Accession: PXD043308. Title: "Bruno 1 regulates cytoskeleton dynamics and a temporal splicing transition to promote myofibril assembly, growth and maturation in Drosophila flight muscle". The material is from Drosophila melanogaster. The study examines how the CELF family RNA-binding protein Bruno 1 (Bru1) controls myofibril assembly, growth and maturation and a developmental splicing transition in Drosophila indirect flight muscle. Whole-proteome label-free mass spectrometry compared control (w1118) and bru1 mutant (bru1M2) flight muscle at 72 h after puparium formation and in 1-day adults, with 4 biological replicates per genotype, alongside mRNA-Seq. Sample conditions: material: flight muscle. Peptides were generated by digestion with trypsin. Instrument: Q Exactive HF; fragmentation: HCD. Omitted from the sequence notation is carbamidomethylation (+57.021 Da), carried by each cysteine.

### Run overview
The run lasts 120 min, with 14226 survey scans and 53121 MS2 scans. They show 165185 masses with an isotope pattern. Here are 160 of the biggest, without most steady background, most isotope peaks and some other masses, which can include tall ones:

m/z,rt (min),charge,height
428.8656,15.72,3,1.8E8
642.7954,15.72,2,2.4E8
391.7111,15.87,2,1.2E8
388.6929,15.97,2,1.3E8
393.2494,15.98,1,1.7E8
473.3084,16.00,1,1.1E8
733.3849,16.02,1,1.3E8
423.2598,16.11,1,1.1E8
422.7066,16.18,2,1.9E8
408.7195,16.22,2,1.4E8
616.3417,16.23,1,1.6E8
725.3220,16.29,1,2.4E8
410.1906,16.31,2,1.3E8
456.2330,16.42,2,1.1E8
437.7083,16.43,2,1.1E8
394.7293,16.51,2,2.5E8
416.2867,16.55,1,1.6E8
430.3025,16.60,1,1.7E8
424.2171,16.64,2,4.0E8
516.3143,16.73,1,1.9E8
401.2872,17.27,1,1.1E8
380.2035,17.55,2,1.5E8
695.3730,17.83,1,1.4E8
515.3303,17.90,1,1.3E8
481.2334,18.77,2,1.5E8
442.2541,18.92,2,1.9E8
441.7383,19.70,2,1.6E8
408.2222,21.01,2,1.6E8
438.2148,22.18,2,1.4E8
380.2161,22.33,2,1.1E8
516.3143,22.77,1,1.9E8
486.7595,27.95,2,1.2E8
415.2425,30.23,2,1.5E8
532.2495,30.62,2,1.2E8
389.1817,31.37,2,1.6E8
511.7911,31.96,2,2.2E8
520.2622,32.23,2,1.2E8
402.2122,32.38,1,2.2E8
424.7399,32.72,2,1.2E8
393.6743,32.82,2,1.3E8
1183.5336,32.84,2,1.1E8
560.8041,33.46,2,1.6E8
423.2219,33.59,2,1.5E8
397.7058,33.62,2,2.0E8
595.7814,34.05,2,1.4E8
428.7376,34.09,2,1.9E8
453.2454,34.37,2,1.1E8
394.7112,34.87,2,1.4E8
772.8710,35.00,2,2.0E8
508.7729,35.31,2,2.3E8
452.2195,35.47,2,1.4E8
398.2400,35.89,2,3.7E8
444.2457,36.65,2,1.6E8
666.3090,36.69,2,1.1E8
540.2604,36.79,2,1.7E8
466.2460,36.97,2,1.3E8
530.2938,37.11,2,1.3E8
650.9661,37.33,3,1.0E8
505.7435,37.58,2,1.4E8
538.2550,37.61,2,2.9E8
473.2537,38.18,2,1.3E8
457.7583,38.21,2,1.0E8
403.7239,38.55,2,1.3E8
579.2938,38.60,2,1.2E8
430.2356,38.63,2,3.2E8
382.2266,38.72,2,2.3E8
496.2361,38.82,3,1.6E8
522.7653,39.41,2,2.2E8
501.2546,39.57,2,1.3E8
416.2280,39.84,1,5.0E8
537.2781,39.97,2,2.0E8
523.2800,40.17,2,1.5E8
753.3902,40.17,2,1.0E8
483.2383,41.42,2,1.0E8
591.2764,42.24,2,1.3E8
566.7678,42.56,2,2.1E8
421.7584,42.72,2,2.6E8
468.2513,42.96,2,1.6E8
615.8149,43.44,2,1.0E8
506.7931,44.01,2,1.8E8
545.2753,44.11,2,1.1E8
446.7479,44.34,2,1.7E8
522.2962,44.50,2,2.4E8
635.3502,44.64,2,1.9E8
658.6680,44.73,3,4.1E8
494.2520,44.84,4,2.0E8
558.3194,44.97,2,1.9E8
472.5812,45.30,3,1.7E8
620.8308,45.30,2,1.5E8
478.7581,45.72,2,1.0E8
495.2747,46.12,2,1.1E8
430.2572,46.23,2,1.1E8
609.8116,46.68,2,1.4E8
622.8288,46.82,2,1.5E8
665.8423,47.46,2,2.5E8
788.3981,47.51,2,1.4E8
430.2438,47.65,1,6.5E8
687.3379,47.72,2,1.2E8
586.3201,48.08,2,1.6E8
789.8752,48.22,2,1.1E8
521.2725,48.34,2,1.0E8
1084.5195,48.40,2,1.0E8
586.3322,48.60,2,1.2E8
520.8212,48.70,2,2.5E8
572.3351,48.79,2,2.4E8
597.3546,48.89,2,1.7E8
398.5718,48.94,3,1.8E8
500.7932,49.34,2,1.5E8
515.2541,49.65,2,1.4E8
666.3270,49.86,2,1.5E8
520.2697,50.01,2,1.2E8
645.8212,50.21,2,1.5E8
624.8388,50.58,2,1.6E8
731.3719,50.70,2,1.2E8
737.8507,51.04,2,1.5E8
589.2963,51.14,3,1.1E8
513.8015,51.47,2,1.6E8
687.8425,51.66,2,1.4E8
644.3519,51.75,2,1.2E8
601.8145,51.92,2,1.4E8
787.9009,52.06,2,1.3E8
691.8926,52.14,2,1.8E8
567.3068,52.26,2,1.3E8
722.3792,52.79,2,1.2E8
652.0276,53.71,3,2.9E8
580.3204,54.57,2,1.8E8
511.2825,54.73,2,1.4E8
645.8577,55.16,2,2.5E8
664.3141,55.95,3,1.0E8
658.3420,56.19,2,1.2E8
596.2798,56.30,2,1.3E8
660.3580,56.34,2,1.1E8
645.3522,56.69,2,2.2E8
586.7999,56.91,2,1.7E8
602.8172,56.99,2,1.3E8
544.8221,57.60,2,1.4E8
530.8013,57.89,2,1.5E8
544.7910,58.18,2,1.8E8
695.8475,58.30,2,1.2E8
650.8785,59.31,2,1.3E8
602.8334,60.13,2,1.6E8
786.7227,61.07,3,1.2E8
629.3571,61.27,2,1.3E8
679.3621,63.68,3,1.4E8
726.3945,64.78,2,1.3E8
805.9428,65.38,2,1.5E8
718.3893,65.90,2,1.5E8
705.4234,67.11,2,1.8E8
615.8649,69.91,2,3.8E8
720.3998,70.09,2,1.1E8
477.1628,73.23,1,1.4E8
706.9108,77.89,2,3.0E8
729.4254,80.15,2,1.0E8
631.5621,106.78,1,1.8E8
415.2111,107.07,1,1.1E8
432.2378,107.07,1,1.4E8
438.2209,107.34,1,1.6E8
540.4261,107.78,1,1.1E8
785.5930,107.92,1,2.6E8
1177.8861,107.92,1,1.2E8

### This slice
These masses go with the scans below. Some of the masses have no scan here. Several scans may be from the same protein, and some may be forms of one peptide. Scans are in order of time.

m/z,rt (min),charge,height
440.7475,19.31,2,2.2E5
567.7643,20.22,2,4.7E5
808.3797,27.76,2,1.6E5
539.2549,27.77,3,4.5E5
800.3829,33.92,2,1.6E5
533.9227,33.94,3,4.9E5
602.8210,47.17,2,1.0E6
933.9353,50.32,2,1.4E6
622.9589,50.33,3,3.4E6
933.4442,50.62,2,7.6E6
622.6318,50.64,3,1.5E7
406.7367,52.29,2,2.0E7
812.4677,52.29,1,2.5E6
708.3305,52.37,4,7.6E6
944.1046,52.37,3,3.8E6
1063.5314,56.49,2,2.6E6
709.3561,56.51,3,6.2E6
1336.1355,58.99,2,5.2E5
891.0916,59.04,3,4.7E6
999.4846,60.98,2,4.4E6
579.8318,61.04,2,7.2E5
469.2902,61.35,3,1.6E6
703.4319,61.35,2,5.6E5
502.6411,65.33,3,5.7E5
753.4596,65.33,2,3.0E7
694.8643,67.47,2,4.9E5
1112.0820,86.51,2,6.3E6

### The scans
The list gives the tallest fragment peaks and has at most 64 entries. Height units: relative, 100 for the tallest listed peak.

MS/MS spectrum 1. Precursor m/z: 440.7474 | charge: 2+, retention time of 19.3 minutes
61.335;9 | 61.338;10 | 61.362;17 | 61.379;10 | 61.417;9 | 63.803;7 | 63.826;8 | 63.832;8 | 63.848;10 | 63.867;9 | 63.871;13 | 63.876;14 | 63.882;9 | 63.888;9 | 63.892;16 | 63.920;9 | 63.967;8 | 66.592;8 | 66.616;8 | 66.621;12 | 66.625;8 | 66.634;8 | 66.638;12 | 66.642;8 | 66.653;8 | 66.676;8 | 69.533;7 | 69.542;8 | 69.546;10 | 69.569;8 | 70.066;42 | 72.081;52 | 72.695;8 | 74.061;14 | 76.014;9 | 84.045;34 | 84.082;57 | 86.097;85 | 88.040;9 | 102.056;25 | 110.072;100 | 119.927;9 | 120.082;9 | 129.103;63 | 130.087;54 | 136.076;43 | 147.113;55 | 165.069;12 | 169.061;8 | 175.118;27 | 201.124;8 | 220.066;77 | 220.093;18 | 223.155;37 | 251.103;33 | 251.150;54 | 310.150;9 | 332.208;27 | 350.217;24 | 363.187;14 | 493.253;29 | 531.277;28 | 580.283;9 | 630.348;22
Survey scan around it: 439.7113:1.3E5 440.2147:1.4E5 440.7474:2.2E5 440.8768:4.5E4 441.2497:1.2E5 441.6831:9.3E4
Fragment assignments: Imm-P = 70.066; Imm-V = 72.081; Imm-E-H2O = 84.045; Imm-K-NH3 = 84.082; Imm-L/I = 86.097; Imm-E = 102.056; Imm-H = 110.072; y1-H2O = 129.103; y1-NH3 = 130.087; y1 = 147.113; a2 = 223.155; b2 = 251.150; b3-H2O = 332.208; b3 = 350.217; y3 = 363.187; y5 = 531.277; y6 = 630.348
Match: HLVPASEK
Confidence: good
Source protein: LD47540p (l(2)k09848, Q7K4B2)

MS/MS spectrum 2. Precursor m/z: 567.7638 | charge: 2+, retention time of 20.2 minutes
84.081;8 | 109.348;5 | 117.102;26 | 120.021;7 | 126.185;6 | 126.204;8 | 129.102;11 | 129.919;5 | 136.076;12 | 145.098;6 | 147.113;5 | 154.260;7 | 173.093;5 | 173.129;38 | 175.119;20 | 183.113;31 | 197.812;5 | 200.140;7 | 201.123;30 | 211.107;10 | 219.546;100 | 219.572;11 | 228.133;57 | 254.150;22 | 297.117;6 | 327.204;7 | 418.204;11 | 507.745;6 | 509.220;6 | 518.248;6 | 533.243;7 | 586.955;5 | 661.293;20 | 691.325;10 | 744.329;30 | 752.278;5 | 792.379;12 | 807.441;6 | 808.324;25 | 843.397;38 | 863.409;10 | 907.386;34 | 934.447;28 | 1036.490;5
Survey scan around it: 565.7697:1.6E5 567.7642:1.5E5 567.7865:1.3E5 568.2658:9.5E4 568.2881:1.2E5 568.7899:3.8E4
Fragment assignments: y1 = 175.119; a2 = 200.140; b2-NH3 = 211.107; b2 = 228.133; b3 = 327.204; y3 = 418.204; y8-H2O²⁺ = 509.220; y5 = 661.293; y6-CH4SO = 744.329; y6 = 808.324; y7-CH4SO = 843.397; y7 = 907.386
Match: VQVM[+15.9949]QDQDR
Confidence: firm
Source protein: P-element somatic inhibitor, isoform E (Psi, A0ACD4DAQ1)

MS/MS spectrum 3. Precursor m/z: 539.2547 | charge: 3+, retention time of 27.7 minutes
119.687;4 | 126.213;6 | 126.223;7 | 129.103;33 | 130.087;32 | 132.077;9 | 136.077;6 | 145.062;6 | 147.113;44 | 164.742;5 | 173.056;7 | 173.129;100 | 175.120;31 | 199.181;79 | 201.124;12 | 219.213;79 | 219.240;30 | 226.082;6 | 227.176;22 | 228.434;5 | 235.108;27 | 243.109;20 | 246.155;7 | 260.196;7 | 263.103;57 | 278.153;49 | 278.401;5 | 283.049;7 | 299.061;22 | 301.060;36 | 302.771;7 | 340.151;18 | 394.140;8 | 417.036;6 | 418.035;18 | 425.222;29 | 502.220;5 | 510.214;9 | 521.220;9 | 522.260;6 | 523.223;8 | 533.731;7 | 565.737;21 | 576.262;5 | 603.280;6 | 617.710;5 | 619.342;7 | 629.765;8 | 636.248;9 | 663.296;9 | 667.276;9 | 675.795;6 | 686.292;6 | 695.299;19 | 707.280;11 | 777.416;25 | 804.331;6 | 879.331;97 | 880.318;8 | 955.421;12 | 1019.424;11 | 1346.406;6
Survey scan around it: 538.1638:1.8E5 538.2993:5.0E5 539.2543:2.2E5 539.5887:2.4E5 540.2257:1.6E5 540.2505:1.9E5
Fragment assignments: y1 = 175.120; a2 = 199.181; b2 = 227.176; y9²⁺ = 510.214; y10-NH3²⁺ = 565.737; y11-NH3²⁺ = 629.765; y12-CH4SO²⁺ = 663.296; y5 = 667.276; y12-H2O²⁺ = 686.292; y12²⁺ = 695.299; y6 = 804.331; y9-CH4SO = 955.421; y9 = 1019.424
Match: LINQQSGAHTEM[+15.9949]DR
Confidence: good
Source protein: P-element somatic inhibitor, isoform E (Psi, A0ACD4DAQ1)

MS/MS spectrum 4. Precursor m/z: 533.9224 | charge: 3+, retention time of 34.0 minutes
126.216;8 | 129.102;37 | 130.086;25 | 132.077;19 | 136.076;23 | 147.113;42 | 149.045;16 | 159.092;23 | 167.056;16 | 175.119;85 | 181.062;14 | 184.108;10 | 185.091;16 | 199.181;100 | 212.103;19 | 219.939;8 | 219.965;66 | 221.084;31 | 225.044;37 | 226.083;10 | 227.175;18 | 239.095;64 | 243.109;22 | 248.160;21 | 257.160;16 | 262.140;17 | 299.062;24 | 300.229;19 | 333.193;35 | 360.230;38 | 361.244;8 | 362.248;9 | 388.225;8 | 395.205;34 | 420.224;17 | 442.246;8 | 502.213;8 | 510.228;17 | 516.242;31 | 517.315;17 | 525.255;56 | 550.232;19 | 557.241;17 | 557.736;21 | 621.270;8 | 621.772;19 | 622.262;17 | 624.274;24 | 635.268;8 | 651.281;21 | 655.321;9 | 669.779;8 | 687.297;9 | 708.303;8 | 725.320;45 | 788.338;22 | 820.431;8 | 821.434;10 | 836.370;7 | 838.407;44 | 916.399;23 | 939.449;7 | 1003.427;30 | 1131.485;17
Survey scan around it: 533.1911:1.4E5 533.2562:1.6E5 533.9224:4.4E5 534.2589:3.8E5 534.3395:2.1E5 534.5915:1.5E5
Relative to scan 3, this peptide measures about 16.00 Da lighter. Recurring here: scan 3's b2 and y1. Shifted by that mass, divided by the ion's charge: that scan's y5 to 651.281, y6 to 788.338, y9 to 1003.427, y9²⁺ to 502.213, y12²⁺ to 687.297.
Fragment assignments: y1 = 175.119; a2 = 199.181; b2 = 227.175; y9²⁺ = 502.213; y4 = 550.232; y10-H2O²⁺ = 557.241; y10-NH3²⁺ = 557.736; y11-H2O²⁺ = 621.270; y11-NH3²⁺ = 621.772; y5 = 651.281; y12²⁺ = 687.297; y6 = 788.338; y8 = 916.399; y9 = 1003.427; y10 = 1131.485
Match: LINQQSGAHTEMDR
Confidence: firm
Source protein: P-element somatic inhibitor, isoform E (Psi, A0ACD4DAQ1)

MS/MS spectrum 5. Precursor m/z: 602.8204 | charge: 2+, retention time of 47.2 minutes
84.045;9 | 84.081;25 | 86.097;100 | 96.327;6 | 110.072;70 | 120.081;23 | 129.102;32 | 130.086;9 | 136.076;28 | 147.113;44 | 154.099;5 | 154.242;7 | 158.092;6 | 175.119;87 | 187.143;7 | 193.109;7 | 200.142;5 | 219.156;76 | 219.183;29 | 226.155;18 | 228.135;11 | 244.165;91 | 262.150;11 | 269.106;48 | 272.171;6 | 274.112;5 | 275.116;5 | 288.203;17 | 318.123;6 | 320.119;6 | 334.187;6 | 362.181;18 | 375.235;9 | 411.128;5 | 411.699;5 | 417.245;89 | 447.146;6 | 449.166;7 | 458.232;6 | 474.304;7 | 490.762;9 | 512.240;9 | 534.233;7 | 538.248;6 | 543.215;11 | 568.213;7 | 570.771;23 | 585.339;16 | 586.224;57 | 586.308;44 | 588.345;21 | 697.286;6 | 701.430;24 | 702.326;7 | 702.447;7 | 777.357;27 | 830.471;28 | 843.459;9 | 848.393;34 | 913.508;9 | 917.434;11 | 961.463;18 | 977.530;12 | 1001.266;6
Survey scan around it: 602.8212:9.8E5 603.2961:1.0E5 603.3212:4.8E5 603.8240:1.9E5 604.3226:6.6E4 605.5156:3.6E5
Fragment assignments: Imm-E-H2O = 84.045; Imm-L/I = 86.097; y1-NH3 = 158.092; y1 = 175.119; a2 = 200.142; b2 = 228.135; y2 = 262.150; y3 = 375.235; y4 = 474.304; y5 = 588.345; y6 = 701.430; y7 = 830.471; y8-CH4SO = 913.508
Match: INM[+15.9949]ELNVISR
Confidence: firm
Source protein: P-element somatic inhibitor, isoform E (Psi, A0ACD4DAQ1)

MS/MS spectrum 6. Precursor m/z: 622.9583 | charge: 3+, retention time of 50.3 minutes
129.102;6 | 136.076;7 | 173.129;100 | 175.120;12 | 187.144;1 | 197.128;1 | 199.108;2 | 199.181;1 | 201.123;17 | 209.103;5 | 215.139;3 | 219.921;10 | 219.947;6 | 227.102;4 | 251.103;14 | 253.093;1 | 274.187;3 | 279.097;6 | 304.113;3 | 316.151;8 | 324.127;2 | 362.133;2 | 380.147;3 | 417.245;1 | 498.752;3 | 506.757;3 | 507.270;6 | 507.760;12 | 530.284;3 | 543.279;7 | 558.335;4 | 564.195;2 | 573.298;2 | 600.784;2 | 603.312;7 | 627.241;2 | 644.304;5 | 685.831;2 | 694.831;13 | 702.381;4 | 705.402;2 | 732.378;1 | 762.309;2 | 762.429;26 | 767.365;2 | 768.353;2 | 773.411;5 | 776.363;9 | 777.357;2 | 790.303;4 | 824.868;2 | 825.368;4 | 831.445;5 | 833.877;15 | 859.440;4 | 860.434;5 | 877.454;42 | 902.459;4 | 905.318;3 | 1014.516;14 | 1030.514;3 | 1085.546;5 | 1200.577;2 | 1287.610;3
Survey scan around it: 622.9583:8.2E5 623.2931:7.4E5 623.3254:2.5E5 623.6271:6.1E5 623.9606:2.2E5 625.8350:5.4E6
Fragment assignments: Imm-Y = 136.076; a2 = 173.129; y1 = 175.120; b2 = 201.123; int(AH) = 209.103; int(DY-CO) = 251.103; int(HN[+0.9840]) = 253.093; y2 = 274.187; int(DY) = 279.097; int(TSD) = 304.113; b3 = 316.151; int(DYT-H2O) = 362.133; int(DYT) = 380.147; y9²⁺ = 507.760; y10²⁺ = 543.279; y5 = 558.335; y11²⁺ = 600.784; y12²⁺ = 644.304; y13-H2O²⁺ = 685.831; y13²⁺ = 694.831; y6 = 705.402; y7 = 762.429; y14-H2O²⁺ = 767.365; y14²⁺ = 776.363; y15-H2O²⁺ = 824.868; y15-NH3²⁺ = 825.368; y15²⁺ = 833.877; y8-NH3 = 860.434; y8 = 877.454; y9 = 1014.516; y10 = 1085.546; y11 = 1200.577; y12 = 1287.610
Match: TVDYTSDAHN[+0.9840]GFNAVVR
Confidence: firm
Source protein: MIP30002p (Cpr30F-RA, F2FBB9)

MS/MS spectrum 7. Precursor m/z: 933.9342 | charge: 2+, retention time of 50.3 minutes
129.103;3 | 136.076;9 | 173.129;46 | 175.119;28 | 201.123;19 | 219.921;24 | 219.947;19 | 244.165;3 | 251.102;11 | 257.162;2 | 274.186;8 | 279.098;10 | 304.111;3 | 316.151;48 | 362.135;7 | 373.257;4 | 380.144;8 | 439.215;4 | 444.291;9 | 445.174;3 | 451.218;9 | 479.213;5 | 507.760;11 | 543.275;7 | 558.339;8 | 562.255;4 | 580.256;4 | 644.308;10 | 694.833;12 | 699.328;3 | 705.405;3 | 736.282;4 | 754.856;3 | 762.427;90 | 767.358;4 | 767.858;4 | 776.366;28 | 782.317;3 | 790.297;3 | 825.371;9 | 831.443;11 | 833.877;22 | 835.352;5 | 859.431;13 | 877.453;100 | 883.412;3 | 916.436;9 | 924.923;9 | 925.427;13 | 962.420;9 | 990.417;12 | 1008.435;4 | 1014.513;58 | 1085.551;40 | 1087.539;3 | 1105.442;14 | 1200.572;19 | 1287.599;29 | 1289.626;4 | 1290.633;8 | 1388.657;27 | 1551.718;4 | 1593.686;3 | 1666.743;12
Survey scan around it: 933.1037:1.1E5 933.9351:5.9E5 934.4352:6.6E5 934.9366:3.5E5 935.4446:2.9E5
Same neutral mass as scan 6, in a different charge state and at about the same time. The peaks in common include that scan's y10, y10²⁺, y11, y12, y12²⁺, y13²⁺, y14²⁺ and y15²⁺.
Fragment assignments: Imm-Y = 136.076; a2 = 173.129; y1 = 175.119; b2 = 201.123; int(DY-CO) = 251.102; y2-NH3 = 257.162; y2 = 274.186; int(DY) = 279.098; b3 = 316.151; int(DYT-H2O) = 362.135; y3 = 373.257; int(DYT) = 380.144; y4 = 444.291; a4 = 451.218; b4 = 479.213; y9²⁺ = 507.760; y10²⁺ = 543.275; y5 = 558.339; b5-H2O = 562.255; b5 = 580.256; y12²⁺ = 644.308; y13²⁺ = 694.833; y6 = 705.405; y7 = 762.427; y14-H2O²⁺ = 767.358; y14-NH3²⁺ = 767.858; y14²⁺ = 776.366; b7 = 782.317; y15-NH3²⁺ = 825.371; y15²⁺ = 833.877; b8-H2O = 835.352; y8 = 877.453; y16²⁺ = 883.412; p-H2O²⁺ = 924.923; p-NH3²⁺ = 925.427; a9 = 962.420; b9 = 990.417; y9 = 1014.513; y10 = 1085.551; b10 = 1105.442; y11 = 1200.572; y12 = 1287.599; y13 = 1388.657; y14 = 1551.718; b15 = 1593.686; y15 = 1666.743
Match: TVDYTSDAHN[+0.9840]GFNAVVR
Confidence: firm
Source protein: MIP30002p (Cpr30F-RA, F2FBB9)

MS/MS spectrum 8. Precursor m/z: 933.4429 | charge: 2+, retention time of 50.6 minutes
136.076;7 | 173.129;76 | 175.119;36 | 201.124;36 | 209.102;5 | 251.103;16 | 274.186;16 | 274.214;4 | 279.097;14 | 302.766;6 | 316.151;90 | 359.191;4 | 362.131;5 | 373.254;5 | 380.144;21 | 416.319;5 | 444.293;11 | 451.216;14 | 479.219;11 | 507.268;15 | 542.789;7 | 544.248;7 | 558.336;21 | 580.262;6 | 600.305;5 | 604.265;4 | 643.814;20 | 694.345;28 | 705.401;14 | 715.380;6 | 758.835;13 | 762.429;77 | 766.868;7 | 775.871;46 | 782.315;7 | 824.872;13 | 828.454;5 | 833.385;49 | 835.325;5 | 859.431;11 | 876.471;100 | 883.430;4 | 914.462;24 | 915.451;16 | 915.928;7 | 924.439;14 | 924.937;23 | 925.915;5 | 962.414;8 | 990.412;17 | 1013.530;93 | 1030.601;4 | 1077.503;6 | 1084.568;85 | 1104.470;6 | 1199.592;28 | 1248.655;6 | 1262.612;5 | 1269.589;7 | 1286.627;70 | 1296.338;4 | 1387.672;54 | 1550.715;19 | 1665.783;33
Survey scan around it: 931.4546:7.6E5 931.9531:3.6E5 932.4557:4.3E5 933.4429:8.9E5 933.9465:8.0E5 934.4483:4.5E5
Relative to scan 6, the neutral mass is about 0.98 Da lighter. Shared peaks include scan 6's b2, b3, y1, y2, y5, y6 and y7. Shifted by that mass, divided by the ion's charge: that scan's y8 to 876.471, y9 to 1013.530, y9²⁺ to 507.268, y10 to 1084.568, y10²⁺ to 542.789.
Fragment assignments: Imm-Y = 136.076; a2 = 173.129; y1 = 175.119; b2 = 201.124; int(AH) = 209.102; int(DY-CO) = 251.103; y2 = 274.186; int(DY) = 279.097; b3 = 316.151; y3 = 373.254; int(DYT) = 380.144; y4 = 444.293; a4 = 451.216; b4 = 479.219; y9²⁺ = 507.268; y10²⁺ = 542.789; y5 = 558.336; b5 = 580.262; y11²⁺ = 600.305; y12²⁺ = 643.814; y13²⁺ = 694.345; y6 = 705.401; y7 = 762.429; y14-H2O²⁺ = 766.868; y14²⁺ = 775.871; b7 = 782.315; y15-NH3²⁺ = 824.872; y15²⁺ = 833.385; y8-NH3 = 859.431; y8 = 876.471; p-H2O²⁺ = 924.439; p-NH3²⁺ = 924.937; b9 = 990.412; y9 = 1013.530; y10 = 1084.568; b10 = 1104.470; y11 = 1199.592; y12-NH3 = 1269.589; y12 = 1286.627; y13 = 1387.672; y14 = 1550.715; y15 = 1665.783
Match: TVDYTSDAHNGFNAVVR
Confidence: firm
Source protein: MIP30002p (Cpr30F-RA, F2FBB9)

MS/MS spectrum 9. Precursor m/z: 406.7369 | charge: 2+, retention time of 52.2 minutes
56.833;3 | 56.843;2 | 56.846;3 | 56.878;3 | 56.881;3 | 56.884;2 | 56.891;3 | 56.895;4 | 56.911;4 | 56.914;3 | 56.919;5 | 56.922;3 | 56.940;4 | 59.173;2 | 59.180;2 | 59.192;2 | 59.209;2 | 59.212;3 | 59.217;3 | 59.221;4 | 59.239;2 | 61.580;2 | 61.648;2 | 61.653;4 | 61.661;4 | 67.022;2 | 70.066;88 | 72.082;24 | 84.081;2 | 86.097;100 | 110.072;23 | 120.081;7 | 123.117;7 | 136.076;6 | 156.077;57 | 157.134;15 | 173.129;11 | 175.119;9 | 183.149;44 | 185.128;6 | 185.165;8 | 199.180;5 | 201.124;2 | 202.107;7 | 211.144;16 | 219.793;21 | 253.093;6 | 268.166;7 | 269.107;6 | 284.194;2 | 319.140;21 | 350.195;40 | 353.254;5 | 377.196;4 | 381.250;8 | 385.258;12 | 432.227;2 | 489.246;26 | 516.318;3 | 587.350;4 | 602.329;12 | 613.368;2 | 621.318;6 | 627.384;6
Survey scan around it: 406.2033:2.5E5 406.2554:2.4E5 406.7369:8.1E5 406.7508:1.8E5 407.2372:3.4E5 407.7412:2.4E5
Fragment assignments: Imm-P = 70.066; Imm-L/I = 86.097; Imm-H = 110.072; Imm-Y = 136.076; y1 = 156.077; a2 = 183.149; b2 = 211.144; int(PLG) = 268.166; y2 = 319.140; y6²⁺ = 350.195; a4 = 353.254; b4 = 381.250; y3 = 432.227; y4 = 489.246; y5 = 602.329
Match: LPLGLYH
Confidence: firm
Source protein: MIP30002p (Cpr30F-RA, F2FBB9)

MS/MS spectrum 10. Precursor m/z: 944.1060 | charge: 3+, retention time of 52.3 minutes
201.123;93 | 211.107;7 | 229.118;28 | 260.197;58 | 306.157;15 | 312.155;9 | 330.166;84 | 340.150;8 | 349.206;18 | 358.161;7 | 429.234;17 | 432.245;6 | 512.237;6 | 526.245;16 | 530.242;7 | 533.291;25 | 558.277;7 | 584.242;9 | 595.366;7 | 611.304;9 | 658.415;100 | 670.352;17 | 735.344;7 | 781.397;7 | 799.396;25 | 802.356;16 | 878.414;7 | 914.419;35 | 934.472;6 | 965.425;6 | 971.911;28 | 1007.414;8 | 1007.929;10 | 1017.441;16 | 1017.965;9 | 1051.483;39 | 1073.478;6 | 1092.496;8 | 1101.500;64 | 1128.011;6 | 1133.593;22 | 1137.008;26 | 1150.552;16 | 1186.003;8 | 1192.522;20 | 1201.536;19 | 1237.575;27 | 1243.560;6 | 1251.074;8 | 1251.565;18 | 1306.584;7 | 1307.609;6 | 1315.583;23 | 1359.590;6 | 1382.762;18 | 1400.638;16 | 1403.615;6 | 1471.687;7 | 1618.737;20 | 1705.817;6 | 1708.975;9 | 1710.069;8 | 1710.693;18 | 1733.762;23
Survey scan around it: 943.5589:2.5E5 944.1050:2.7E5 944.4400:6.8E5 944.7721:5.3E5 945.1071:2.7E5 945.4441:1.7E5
Fragment assignments: b2 = 201.123; int(VE-H2O) = 211.107; int(VE) = 229.118; y2 = 260.197; int(PAH) = 306.157; b3-H2O = 312.155; b3 = 330.166; int(EVE-H2O) = 340.150; int(EVE) = 358.161; b4 = 429.234; y4 = 432.245; y9²⁺ = 526.245; y5 = 533.291; b5 = 558.277; b6-H2O = 611.304; y6 = 670.352; y7-H2O = 781.397; y7 = 799.396; y8 = 914.419; b9 = 934.472; y17²⁺ = 1017.441; y9 = 1051.483; y19-H2O²⁺ = 1092.496; y19²⁺ = 1101.500; y20-H2O²⁺ = 1128.011; y20²⁺ = 1137.008; y10 = 1150.552; y21-H2O²⁺ = 1192.522; y21²⁺ = 1201.536; y11 = 1237.575; y22²⁺ = 1251.074; y22²⁺+i = 1251.565; y23-H2O²⁺ = 1306.584; y23²⁺ = 1315.583; y12 = 1400.638; y13 = 1471.687; y14 = 1618.737; y15 = 1733.762
Match: TVEVEAPAHYDFAYSVHDEHTGDIK
Confidence: firm
Source protein: MIP30002p (Cpr30F-RA, F2FBB9)

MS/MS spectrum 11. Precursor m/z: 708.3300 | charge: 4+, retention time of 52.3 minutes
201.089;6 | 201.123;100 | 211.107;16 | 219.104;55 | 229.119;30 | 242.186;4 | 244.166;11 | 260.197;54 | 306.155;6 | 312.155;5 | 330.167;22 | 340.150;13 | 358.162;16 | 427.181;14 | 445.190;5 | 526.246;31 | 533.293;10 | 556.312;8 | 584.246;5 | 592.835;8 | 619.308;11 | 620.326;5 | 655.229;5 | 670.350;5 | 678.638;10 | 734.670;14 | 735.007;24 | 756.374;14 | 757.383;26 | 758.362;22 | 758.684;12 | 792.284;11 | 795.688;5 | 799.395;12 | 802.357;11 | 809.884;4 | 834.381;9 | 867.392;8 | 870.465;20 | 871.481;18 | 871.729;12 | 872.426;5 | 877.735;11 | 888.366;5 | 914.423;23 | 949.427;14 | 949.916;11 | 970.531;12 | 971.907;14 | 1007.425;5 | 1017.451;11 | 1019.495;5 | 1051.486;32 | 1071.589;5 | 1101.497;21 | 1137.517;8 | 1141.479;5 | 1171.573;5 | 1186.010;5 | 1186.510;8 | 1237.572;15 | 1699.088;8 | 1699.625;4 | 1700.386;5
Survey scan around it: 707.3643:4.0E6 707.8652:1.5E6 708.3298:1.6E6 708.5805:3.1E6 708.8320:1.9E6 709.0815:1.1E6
Same neutral mass as scan 10, in a different charge state and at about the same time. Shared peaks include that scan's y6, y7, y8, y9, y9²⁺, y11, y17²⁺ and y19²⁺.
Fragment assignments: b2 = 201.123; int(VE-H2O) = 211.107; int(VE) = 229.119; y2-H2O = 242.186; y2 = 260.197; int(PAH) = 306.155; b3-H2O = 312.155; b3 = 330.167; int(EVE-H2O) = 340.150; int(EVE) = 358.162; y9²⁺ = 526.246; y5 = 533.293; int(PAHYD) = 584.246; y6 = 670.350; y17³⁺ = 678.638; y19³⁺ = 734.670; y19³⁺+i = 735.007; y7 = 799.395; y14²⁺ = 809.884; y22³⁺ = 834.381; y15²⁺ = 867.392; y8 = 914.423; y17²⁺ = 1017.451; y9 = 1051.486; y19²⁺ = 1101.497; y11 = 1237.572
Match: TVEVEAPAHYDFAYSVHDEHTGDIK
Confidence: firm
Source protein: MIP30002p (Cpr30F-RA, F2FBB9)

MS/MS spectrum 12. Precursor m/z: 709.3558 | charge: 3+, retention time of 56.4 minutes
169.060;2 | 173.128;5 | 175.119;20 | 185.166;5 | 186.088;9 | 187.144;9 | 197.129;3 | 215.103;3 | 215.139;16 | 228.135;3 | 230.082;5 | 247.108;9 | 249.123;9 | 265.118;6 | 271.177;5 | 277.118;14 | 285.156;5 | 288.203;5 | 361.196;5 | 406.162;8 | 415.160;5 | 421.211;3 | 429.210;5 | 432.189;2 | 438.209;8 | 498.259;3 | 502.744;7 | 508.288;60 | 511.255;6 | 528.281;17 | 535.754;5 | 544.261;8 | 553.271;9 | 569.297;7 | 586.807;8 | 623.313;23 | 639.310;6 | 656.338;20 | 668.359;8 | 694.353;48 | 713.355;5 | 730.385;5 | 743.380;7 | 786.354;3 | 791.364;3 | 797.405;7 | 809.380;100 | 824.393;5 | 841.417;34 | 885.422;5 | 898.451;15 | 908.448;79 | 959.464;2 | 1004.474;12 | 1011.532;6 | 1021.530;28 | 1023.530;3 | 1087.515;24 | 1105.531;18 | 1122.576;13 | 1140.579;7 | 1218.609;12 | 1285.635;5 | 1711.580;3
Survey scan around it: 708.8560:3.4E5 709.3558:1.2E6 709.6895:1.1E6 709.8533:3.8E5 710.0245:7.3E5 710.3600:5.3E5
Fragment assignments: y1 = 175.119; int(QG) = 186.088; int(TL-CO) = 187.144; int(TL-H2O) = 197.129; int(VD) = 215.103; int(TL) = 215.139; int(QV) = 228.135; int(YT-H2O) = 247.108; int(YT) = 265.118; y2-NH3 = 271.177; int(VQG) = 285.156; y2 = 288.203; b8²⁺ = 421.211; b4 = 429.210; b9²⁺ = 502.744; y4 = 508.288; b5-NH3 = 511.255; b5 = 528.281; b10-H2O²⁺ = 544.261; b10²⁺ = 553.271; y5 = 623.313; b6-NH3 = 639.310; b6 = 656.338; y6 = 694.353; b7 = 713.355; b14-H2O²⁺ = 743.380; y7-H2O = 791.364; y7 = 809.380; b8-NH3 = 824.393; b8 = 841.417; y8 = 908.448; b9 = 1004.474; y9 = 1021.530; b10-H2O = 1087.515; b10 = 1105.531; y10 = 1122.576; b11 = 1218.609; y11 = 1285.635
Match: KGDQVQGQYTLVDADGYLR
Confidence: firm
Source protein: MIP30002p (Cpr30F-RA, F2FBB9)

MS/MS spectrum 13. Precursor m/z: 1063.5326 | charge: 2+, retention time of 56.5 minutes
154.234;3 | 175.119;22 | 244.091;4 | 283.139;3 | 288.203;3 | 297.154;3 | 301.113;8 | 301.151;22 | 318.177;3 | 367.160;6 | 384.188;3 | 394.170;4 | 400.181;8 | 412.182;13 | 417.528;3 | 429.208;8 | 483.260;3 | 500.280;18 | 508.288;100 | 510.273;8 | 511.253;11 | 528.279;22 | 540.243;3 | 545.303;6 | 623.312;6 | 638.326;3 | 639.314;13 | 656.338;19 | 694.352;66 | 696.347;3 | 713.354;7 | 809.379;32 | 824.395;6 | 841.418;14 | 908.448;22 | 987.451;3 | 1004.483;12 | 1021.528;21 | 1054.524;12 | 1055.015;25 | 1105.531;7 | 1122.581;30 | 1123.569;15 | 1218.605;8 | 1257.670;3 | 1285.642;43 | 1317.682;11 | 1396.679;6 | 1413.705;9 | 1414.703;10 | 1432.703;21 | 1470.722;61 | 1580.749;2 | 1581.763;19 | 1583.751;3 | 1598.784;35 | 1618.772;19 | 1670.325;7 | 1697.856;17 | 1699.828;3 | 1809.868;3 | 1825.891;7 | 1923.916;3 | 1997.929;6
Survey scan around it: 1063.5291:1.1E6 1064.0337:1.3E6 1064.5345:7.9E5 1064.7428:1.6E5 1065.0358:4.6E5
The same neutral mass as scan 12, at another charge and at about the same time. Shared peaks include that scan's y4, y5, y6, y7, y8, y9, y10 and y11.
Fragment assignments: y1 = 175.119; int(DQ) = 244.091; b3-H2O = 283.139; y2 = 288.203; int(GDQ) = 301.113; b3 = 301.151; int(GDQV) = 400.181; b4-NH3 = 412.182; b4 = 429.208; a5 = 500.280; y4 = 508.288; b5-H2O = 510.273; b5-NH3 = 511.253; b5 = 528.279; y5 = 623.312; b6-H2O = 638.326; b6-NH3 = 639.314; b6 = 656.338; y6 = 694.352; b7 = 713.354; y7 = 809.379; b8-NH3 = 824.395; b8 = 841.418; y8 = 908.448; b9-NH3 = 987.451; b9 = 1004.483; y9 = 1021.528; p-H2O²⁺ = 1054.524; p-NH3²⁺ = 1055.015; b10 = 1105.531; y10 = 1122.581; b11 = 1218.605; y11 = 1285.642; b12 = 1317.682; y12-NH3 = 1396.679; y12 = 1413.705; b13-H2O = 1414.703; b13 = 1432.703; y13 = 1470.722; y14-NH3 = 1581.763; y14 = 1598.784; b15 = 1618.772; y15 = 1697.856; y16 = 1825.891; y17-NH3 = 1923.916
Match: KGDQVQGQYTLVDADGYLR
Confidence: firm
Source protein: MIP30002p (Cpr30F-RA, F2FBB9)

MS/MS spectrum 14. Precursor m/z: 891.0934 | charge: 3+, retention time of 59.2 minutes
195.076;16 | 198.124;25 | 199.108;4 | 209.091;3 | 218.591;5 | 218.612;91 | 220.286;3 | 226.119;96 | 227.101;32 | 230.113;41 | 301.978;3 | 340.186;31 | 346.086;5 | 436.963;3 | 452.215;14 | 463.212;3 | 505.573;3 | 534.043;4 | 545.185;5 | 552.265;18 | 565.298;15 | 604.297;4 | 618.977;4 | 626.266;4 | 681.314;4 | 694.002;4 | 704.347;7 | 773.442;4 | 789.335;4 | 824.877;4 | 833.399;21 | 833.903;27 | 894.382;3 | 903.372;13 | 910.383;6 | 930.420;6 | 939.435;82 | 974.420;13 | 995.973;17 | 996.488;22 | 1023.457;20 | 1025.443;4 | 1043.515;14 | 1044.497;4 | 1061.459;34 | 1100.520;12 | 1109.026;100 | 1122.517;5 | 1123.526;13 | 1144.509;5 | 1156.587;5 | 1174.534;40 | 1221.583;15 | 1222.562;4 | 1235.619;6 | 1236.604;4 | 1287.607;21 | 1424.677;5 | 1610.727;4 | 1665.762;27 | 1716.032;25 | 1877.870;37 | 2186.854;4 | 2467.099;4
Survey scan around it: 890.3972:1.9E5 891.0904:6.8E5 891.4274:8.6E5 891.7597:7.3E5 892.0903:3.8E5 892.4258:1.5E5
Fragment assignments: int(QP-CO) = 198.124; int(PE-CO) = 199.108; int(PE-H2O) = 209.091; int(QP) = 226.119; int(PE) = 227.101; b2 = 230.113; int(PEI) = 340.186; int(PQPE) = 452.215; y3 = 463.212; int(PEIPD) = 552.265; int(PQPEI) = 565.298; y4 = 626.266; b6 = 681.314; y5 = 789.335; y14-NH3²⁺ = 824.877; y14²⁺ = 833.399; y14²⁺+i = 833.903; y6 = 903.372; y16-H2O²⁺ = 930.420; y16²⁺ = 939.435; y7 = 974.420; y17²⁺ = 995.973; y8 = 1061.459; y19-NH3²⁺ = 1100.520; y19²⁺ = 1109.026; y9 = 1174.534; y21²⁺ = 1221.583; y10 = 1287.607; y11 = 1424.677; y14 = 1665.762; y16 = 1877.870
Match: TQPQPEIPDGPSHLLSANYYCQR
Confidence: firm
Source protein: NADH dehydrogenase [ubiquinone] 1 alpha subcomplex subunit 7 (ND-B14.5A, Q8SYB3)

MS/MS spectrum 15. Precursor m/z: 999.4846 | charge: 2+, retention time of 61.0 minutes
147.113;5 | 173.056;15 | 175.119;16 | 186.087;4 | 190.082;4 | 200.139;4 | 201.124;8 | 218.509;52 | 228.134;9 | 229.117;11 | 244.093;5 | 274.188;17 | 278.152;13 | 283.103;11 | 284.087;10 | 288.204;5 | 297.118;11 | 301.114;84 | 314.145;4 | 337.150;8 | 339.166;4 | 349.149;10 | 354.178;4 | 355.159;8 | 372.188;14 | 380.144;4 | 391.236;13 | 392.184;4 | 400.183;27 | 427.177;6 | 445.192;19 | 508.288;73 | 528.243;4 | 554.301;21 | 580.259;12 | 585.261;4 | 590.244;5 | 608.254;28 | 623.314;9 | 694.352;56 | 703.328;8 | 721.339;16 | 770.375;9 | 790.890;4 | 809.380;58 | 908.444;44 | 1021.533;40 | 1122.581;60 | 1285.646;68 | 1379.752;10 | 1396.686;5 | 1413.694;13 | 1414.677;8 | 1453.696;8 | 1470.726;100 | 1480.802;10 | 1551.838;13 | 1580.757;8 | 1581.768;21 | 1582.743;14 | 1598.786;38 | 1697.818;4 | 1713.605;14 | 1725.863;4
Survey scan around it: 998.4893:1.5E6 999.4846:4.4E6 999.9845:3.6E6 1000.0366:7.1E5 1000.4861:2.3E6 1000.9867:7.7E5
Relative to scan 12, this peptide measures about 128.09 Da lighter. Shared peaks include scan 12's y4, y5, y6, y7, y8, y9, y10 and y11. Shifted by that mass: that scan's b4 to 301.114 (b3 here), b5 to 400.183 (b4 here), b6 to 528.243 (b5 here), b7 to 585.261 (b6 here).
Fragment assignments: b2 = 173.056; y1 = 175.119; int(QG) = 186.087; int(QV-CO) = 200.139; int(QV) = 228.134; int(DQ) = 244.093; b3-H2O = 283.103; b3-NH3 = 284.087; y2 = 288.204; b3 = 301.114; int(QGQ) = 314.145; int(GQY) = 349.149; a4 = 372.188; b4 = 400.183; y4 = 508.288; b5 = 528.243; b6 = 585.261; y5 = 623.314; y6 = 694.352; y14-H2O²⁺ = 790.890; y7 = 809.380; y8 = 908.444; y9 = 1021.533; y10 = 1122.581; y11 = 1285.646; y12-NH3 = 1396.686; y12 = 1413.694; y13-NH3 = 1453.696; y13 = 1470.726; y14-NH3 = 1581.768; y14 = 1598.786
Match: GDQVQGQYTLVDADGYLR
Confidence: firm
Source protein: MIP30002p (Cpr30F-RA, F2FBB9)

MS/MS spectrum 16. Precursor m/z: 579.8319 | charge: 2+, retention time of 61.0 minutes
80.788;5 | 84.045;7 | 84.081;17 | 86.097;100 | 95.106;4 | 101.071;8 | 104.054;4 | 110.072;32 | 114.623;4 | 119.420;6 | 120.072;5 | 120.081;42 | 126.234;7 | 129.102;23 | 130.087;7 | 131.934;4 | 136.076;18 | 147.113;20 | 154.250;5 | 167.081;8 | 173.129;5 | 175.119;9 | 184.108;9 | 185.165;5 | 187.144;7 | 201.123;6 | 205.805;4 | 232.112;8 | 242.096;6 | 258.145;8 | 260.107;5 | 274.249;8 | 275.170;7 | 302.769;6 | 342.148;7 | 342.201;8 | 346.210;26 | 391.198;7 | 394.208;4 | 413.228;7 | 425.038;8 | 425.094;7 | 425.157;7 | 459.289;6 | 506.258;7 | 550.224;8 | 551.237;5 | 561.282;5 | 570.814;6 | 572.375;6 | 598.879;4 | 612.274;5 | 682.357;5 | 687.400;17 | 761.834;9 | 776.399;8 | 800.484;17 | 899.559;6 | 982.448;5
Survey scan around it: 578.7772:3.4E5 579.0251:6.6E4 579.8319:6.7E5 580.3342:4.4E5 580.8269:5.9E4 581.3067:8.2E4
Fragment assignments: Imm-Q-NH3 = 84.045; Imm-K-NH3 = 84.081; Imm-L/I = 86.097; a1 = 101.071; Imm-M = 104.054; y1-H2O = 129.102; y1-NH3 = 130.087; y1 = 147.113; a2 = 232.112; b2-H2O = 242.096; y2-NH3 = 258.145; b2 = 260.107; y2 = 275.170; b3-NH3 = 342.148; int(LDL) = 342.201; y3 = 346.210; y4 = 459.289; y5 = 572.375; b6-H2O = 682.357; y6 = 687.400; y7 = 800.484; y8 = 899.559
Match: QMVLDLIAQK
Confidence: firm
Source protein: P-element somatic inhibitor, isoform E (Psi, A0ACD4DAQ1)

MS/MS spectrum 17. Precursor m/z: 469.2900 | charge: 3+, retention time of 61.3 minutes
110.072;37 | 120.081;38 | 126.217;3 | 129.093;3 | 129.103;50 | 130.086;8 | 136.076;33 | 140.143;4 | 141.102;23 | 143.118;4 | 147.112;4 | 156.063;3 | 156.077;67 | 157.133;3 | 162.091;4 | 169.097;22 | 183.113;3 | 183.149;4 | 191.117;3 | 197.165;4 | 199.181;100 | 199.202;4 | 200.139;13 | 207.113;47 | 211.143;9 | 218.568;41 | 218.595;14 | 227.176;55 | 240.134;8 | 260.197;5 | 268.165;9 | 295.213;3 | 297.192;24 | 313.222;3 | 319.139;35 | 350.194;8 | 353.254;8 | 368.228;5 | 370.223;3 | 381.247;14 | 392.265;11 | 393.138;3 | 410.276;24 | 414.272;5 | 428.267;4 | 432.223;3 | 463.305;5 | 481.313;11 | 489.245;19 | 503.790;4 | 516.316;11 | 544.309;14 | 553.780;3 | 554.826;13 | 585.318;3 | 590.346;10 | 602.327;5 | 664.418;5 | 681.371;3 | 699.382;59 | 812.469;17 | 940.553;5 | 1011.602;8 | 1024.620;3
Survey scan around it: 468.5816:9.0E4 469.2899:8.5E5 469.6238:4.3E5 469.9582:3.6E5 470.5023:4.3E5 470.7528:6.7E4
Against scan 9, the neutral mass is about 593.39 Da heavier. Recurring here: scan 9's y1, y2, y3, y4, y5 and y6²⁺.
Fragment assignments: Imm-H = 110.072; Imm-Y = 136.076; int(AP-CO) = 141.102; y1 = 156.077; int(AP) = 169.097; int(LP-CO) = 183.149; a2 = 199.181; int(AK) = 200.139; int(LP) = 211.143; b2 = 227.176; int(APA) = 240.134; int(PLG) = 268.165; int(PAK) = 297.192; int(AKL) = 313.222; y2 = 319.139; y6²⁺ = 350.194; int(APAK) = 368.228; y10³⁺ = 370.223; int(LPLG) = 381.247; int(PAKL) = 410.276; y3 = 432.223; y4 = 489.245; int(PLGLY) = 544.309; y10²⁺ = 554.826; y11²⁺ = 590.346; y5 = 602.327; y6 = 699.382; y7 = 812.469; y8 = 940.553; y9 = 1011.602
Match: LLAPAKLPLGLYH
Confidence: firm
Source protein: MIP30002p (Cpr30F-RA, F2FBB9)

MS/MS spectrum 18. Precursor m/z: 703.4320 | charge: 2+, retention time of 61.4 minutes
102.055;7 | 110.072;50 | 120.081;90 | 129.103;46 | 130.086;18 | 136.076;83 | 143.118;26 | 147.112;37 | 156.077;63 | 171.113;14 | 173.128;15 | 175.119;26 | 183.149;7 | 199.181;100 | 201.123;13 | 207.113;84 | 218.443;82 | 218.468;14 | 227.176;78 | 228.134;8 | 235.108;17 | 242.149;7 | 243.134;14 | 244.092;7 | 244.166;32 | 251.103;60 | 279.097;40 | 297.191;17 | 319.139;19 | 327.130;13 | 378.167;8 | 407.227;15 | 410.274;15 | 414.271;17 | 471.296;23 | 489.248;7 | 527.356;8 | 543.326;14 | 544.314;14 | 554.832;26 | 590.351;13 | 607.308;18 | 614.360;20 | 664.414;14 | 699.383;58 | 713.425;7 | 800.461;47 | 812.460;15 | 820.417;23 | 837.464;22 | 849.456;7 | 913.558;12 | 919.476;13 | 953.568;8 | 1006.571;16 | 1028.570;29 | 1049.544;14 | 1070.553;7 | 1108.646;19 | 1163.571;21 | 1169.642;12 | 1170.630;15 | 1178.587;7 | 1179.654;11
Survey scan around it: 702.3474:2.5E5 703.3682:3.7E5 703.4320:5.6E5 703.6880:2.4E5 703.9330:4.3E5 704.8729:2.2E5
The same neutral mass as scan 17, in a different charge state and at about the same time. Shared peaks include that scan's b2, y1, y2, y4, y6, y7, y10²⁺ and y11²⁺.
Fragment assignments: Imm-H = 110.072; Imm-Y = 136.076; y1 = 156.077; a2 = 199.181; b2 = 227.176; int(PAK) = 297.191; y2 = 319.139; int(PAKL) = 410.274; y4 = 489.248; int(PLGLY) = 544.314; y10²⁺ = 554.832; y11²⁺ = 590.351; y6 = 699.383; y7 = 812.460; y10 = 1108.646
Match: LLAPAKLPLGLYH
Confidence: firm
Source protein: MIP30002p (Cpr30F-RA, F2FBB9)
Probably mixed in: DYVDISVAVATPR (2+), giving y1 = 175.119; b2 = 279.097; b3 = 378.167; y5 = 543.326; y6 = 614.360; y8 = 800.461; y10 = 1028.570

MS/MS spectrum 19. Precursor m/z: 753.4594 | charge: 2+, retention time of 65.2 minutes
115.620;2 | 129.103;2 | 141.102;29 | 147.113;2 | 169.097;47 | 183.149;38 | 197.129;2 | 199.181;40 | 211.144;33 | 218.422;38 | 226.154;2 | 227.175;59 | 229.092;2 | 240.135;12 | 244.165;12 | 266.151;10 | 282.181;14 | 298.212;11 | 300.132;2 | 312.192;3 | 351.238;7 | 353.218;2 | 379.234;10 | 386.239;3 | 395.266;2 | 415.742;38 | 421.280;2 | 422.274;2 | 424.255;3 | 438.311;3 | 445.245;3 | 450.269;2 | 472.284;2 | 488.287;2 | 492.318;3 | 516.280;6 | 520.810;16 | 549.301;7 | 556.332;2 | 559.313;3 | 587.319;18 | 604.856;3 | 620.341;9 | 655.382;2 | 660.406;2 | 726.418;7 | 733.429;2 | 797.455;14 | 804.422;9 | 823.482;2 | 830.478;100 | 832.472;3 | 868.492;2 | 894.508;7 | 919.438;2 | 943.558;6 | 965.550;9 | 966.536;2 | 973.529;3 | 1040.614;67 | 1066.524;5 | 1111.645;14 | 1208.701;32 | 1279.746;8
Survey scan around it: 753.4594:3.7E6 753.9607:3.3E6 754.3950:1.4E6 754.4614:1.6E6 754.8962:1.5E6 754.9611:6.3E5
Fragment assignments: y1-H2O = 129.103; int(AP-CO) = 141.102; y1 = 147.113; int(AP) = 169.097; int(PL-CO) = 183.149; a2 = 199.181; int(PL) = 211.144; y2-H2O = 226.154; b2 = 227.175; int(APA) = 240.135; y2 = 244.165; int(PAP) = 266.151; int(LAP) = 282.181; b3 = 298.212; int(LAPA) = 353.218; int(PAPL) = 379.234; y4 = 386.239; b4 = 395.266; y8²⁺ = 415.742; int(PLPL) = 421.280; int(PLAY) = 445.245; y9²⁺ = 472.284; int(PLPLA) = 492.318; int(PLAYA) = 516.280; y10²⁺ = 520.810; y5 = 549.301; y11²⁺ = 556.332; int(PLAYAA) = 587.319; y12²⁺ = 604.856; y6 = 620.341; int(PLPLAY) = 655.382; y7 = 733.429; y8 = 830.478; y9 = 943.558; y10 = 1040.614; y11 = 1111.645; y12 = 1208.701; y13 = 1279.746
Match: LLAPAPLPLAYAAPK
Confidence: firm
Source protein: MIP30002p (Cpr30F-RA, F2FBB9)

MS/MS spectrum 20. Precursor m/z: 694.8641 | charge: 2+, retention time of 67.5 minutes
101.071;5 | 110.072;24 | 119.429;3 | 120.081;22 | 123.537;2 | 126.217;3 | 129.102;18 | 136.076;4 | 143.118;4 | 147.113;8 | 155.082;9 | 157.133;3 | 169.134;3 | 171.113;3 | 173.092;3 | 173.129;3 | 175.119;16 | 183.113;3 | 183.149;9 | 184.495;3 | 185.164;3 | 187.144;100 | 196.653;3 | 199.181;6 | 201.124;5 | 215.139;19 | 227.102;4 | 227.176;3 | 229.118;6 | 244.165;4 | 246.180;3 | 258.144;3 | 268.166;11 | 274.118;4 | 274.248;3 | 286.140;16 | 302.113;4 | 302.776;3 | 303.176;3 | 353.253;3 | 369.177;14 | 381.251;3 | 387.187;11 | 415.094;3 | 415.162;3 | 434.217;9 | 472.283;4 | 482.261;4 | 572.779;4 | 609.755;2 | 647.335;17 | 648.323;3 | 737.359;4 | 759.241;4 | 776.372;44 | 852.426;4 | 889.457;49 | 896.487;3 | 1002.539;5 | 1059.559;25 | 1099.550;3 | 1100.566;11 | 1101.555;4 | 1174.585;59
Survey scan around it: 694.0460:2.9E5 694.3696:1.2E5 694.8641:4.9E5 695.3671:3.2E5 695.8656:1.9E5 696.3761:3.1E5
Fragment assignments: Imm-Q = 101.071; int(GL-CO) = 143.118; int(GL) = 171.113; y1 = 175.119; a2 = 187.144; int(LI-CO) = 199.181; int(ID-CO) = 201.124; b2 = 215.139; int(LI) = 227.176; int(ID) = 229.118; int(IDG) = 286.140; y2 = 303.176; b4-H2O = 369.177; b4 = 387.187; y3 = 434.217; b5-H2O = 482.261; y5 = 647.335; y6 = 776.372; y7 = 889.457; y8 = 1002.539; y9 = 1059.559; y10 = 1174.585
Match: TIDGLIENVMQR
Confidence: firm
Source protein: P-element somatic inhibitor, isoform E (Psi, A0ACD4DAQ1)

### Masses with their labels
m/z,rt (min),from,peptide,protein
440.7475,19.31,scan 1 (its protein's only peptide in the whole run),HLVPASEK,LD47540p (Q7K4B2) (rests on one peptide)
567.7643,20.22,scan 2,VQVM[+15.9949]QDQDR,Psi
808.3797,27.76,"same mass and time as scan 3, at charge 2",LINQQSGAHTEM[+15.9949]DR,Psi
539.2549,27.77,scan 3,LINQQSGAHTEM[+15.9949]DR,Psi
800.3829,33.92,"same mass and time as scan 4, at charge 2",LINQQSGAHTEMDR,Psi
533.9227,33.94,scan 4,LINQQSGAHTEMDR,Psi
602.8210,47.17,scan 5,INM[+15.9949]ELNVISR,Psi
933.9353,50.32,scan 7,TVDYTSDAHN[+0.9840]GFNAVVR,Cpr30F-RA
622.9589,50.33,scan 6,TVDYTSDAHN[+0.9840]GFNAVVR,Cpr30F-RA
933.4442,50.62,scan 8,TVDYTSDAHNGFNAVVR,Cpr30F-RA
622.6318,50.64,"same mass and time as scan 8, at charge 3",TVDYTSDAHNGFNAVVR,Cpr30F-RA
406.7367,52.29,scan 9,LPLGLYH,Cpr30F-RA
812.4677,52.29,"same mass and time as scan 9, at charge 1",LPLGLYH,Cpr30F-RA
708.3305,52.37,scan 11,TVEVEAPAHYDFAYSVHDEHTGDIK,Cpr30F-RA
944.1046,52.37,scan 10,TVEVEAPAHYDFAYSVHDEHTGDIK,Cpr30F-RA
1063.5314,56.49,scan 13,KGDQVQGQYTLVDADGYLR,Cpr30F-RA
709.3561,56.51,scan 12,KGDQVQGQYTLVDADGYLR,Cpr30F-RA
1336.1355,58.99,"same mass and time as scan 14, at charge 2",TQPQPEIPDGPSHLLSANYYCQR,ND-B14.5A
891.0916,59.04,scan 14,TQPQPEIPDGPSHLLSANYYCQR,ND-B14.5A
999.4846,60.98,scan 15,GDQVQGQYTLVDADGYLR,Cpr30F-RA
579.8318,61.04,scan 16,QMVLDLIAQK,Psi
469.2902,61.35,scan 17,LLAPAKLPLGLYH,Cpr30F-RA
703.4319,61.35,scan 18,LLAPAKLPLGLYH,Cpr30F-RA
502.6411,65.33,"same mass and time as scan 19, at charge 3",LLAPAPLPLAYAAPK,Cpr30F-RA
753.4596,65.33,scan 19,LLAPAPLPLAYAAPK,Cpr30F-RA
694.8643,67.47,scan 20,TIDGLIENVMQR,Psi
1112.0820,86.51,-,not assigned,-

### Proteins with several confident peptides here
- Scans 2, 3, 4, 5, 16 and 20: 5 peptides of P-element somatic inhibitor, isoform E (Psi, A0ACD4DAQ1). These scans cover residues 156-164, 274-283, 379-390, 451-464 and 495-504 of its 797 residues.
- Scans 6, 7, 8, 9, 10, 11, 12, 13, 15, 17, 18 and 19: 7 peptides of MIP30002p (Cpr30F-RA, F2FBB9). These scans cover residues 55-79, 86-121 and 138-165 of its 165 residues.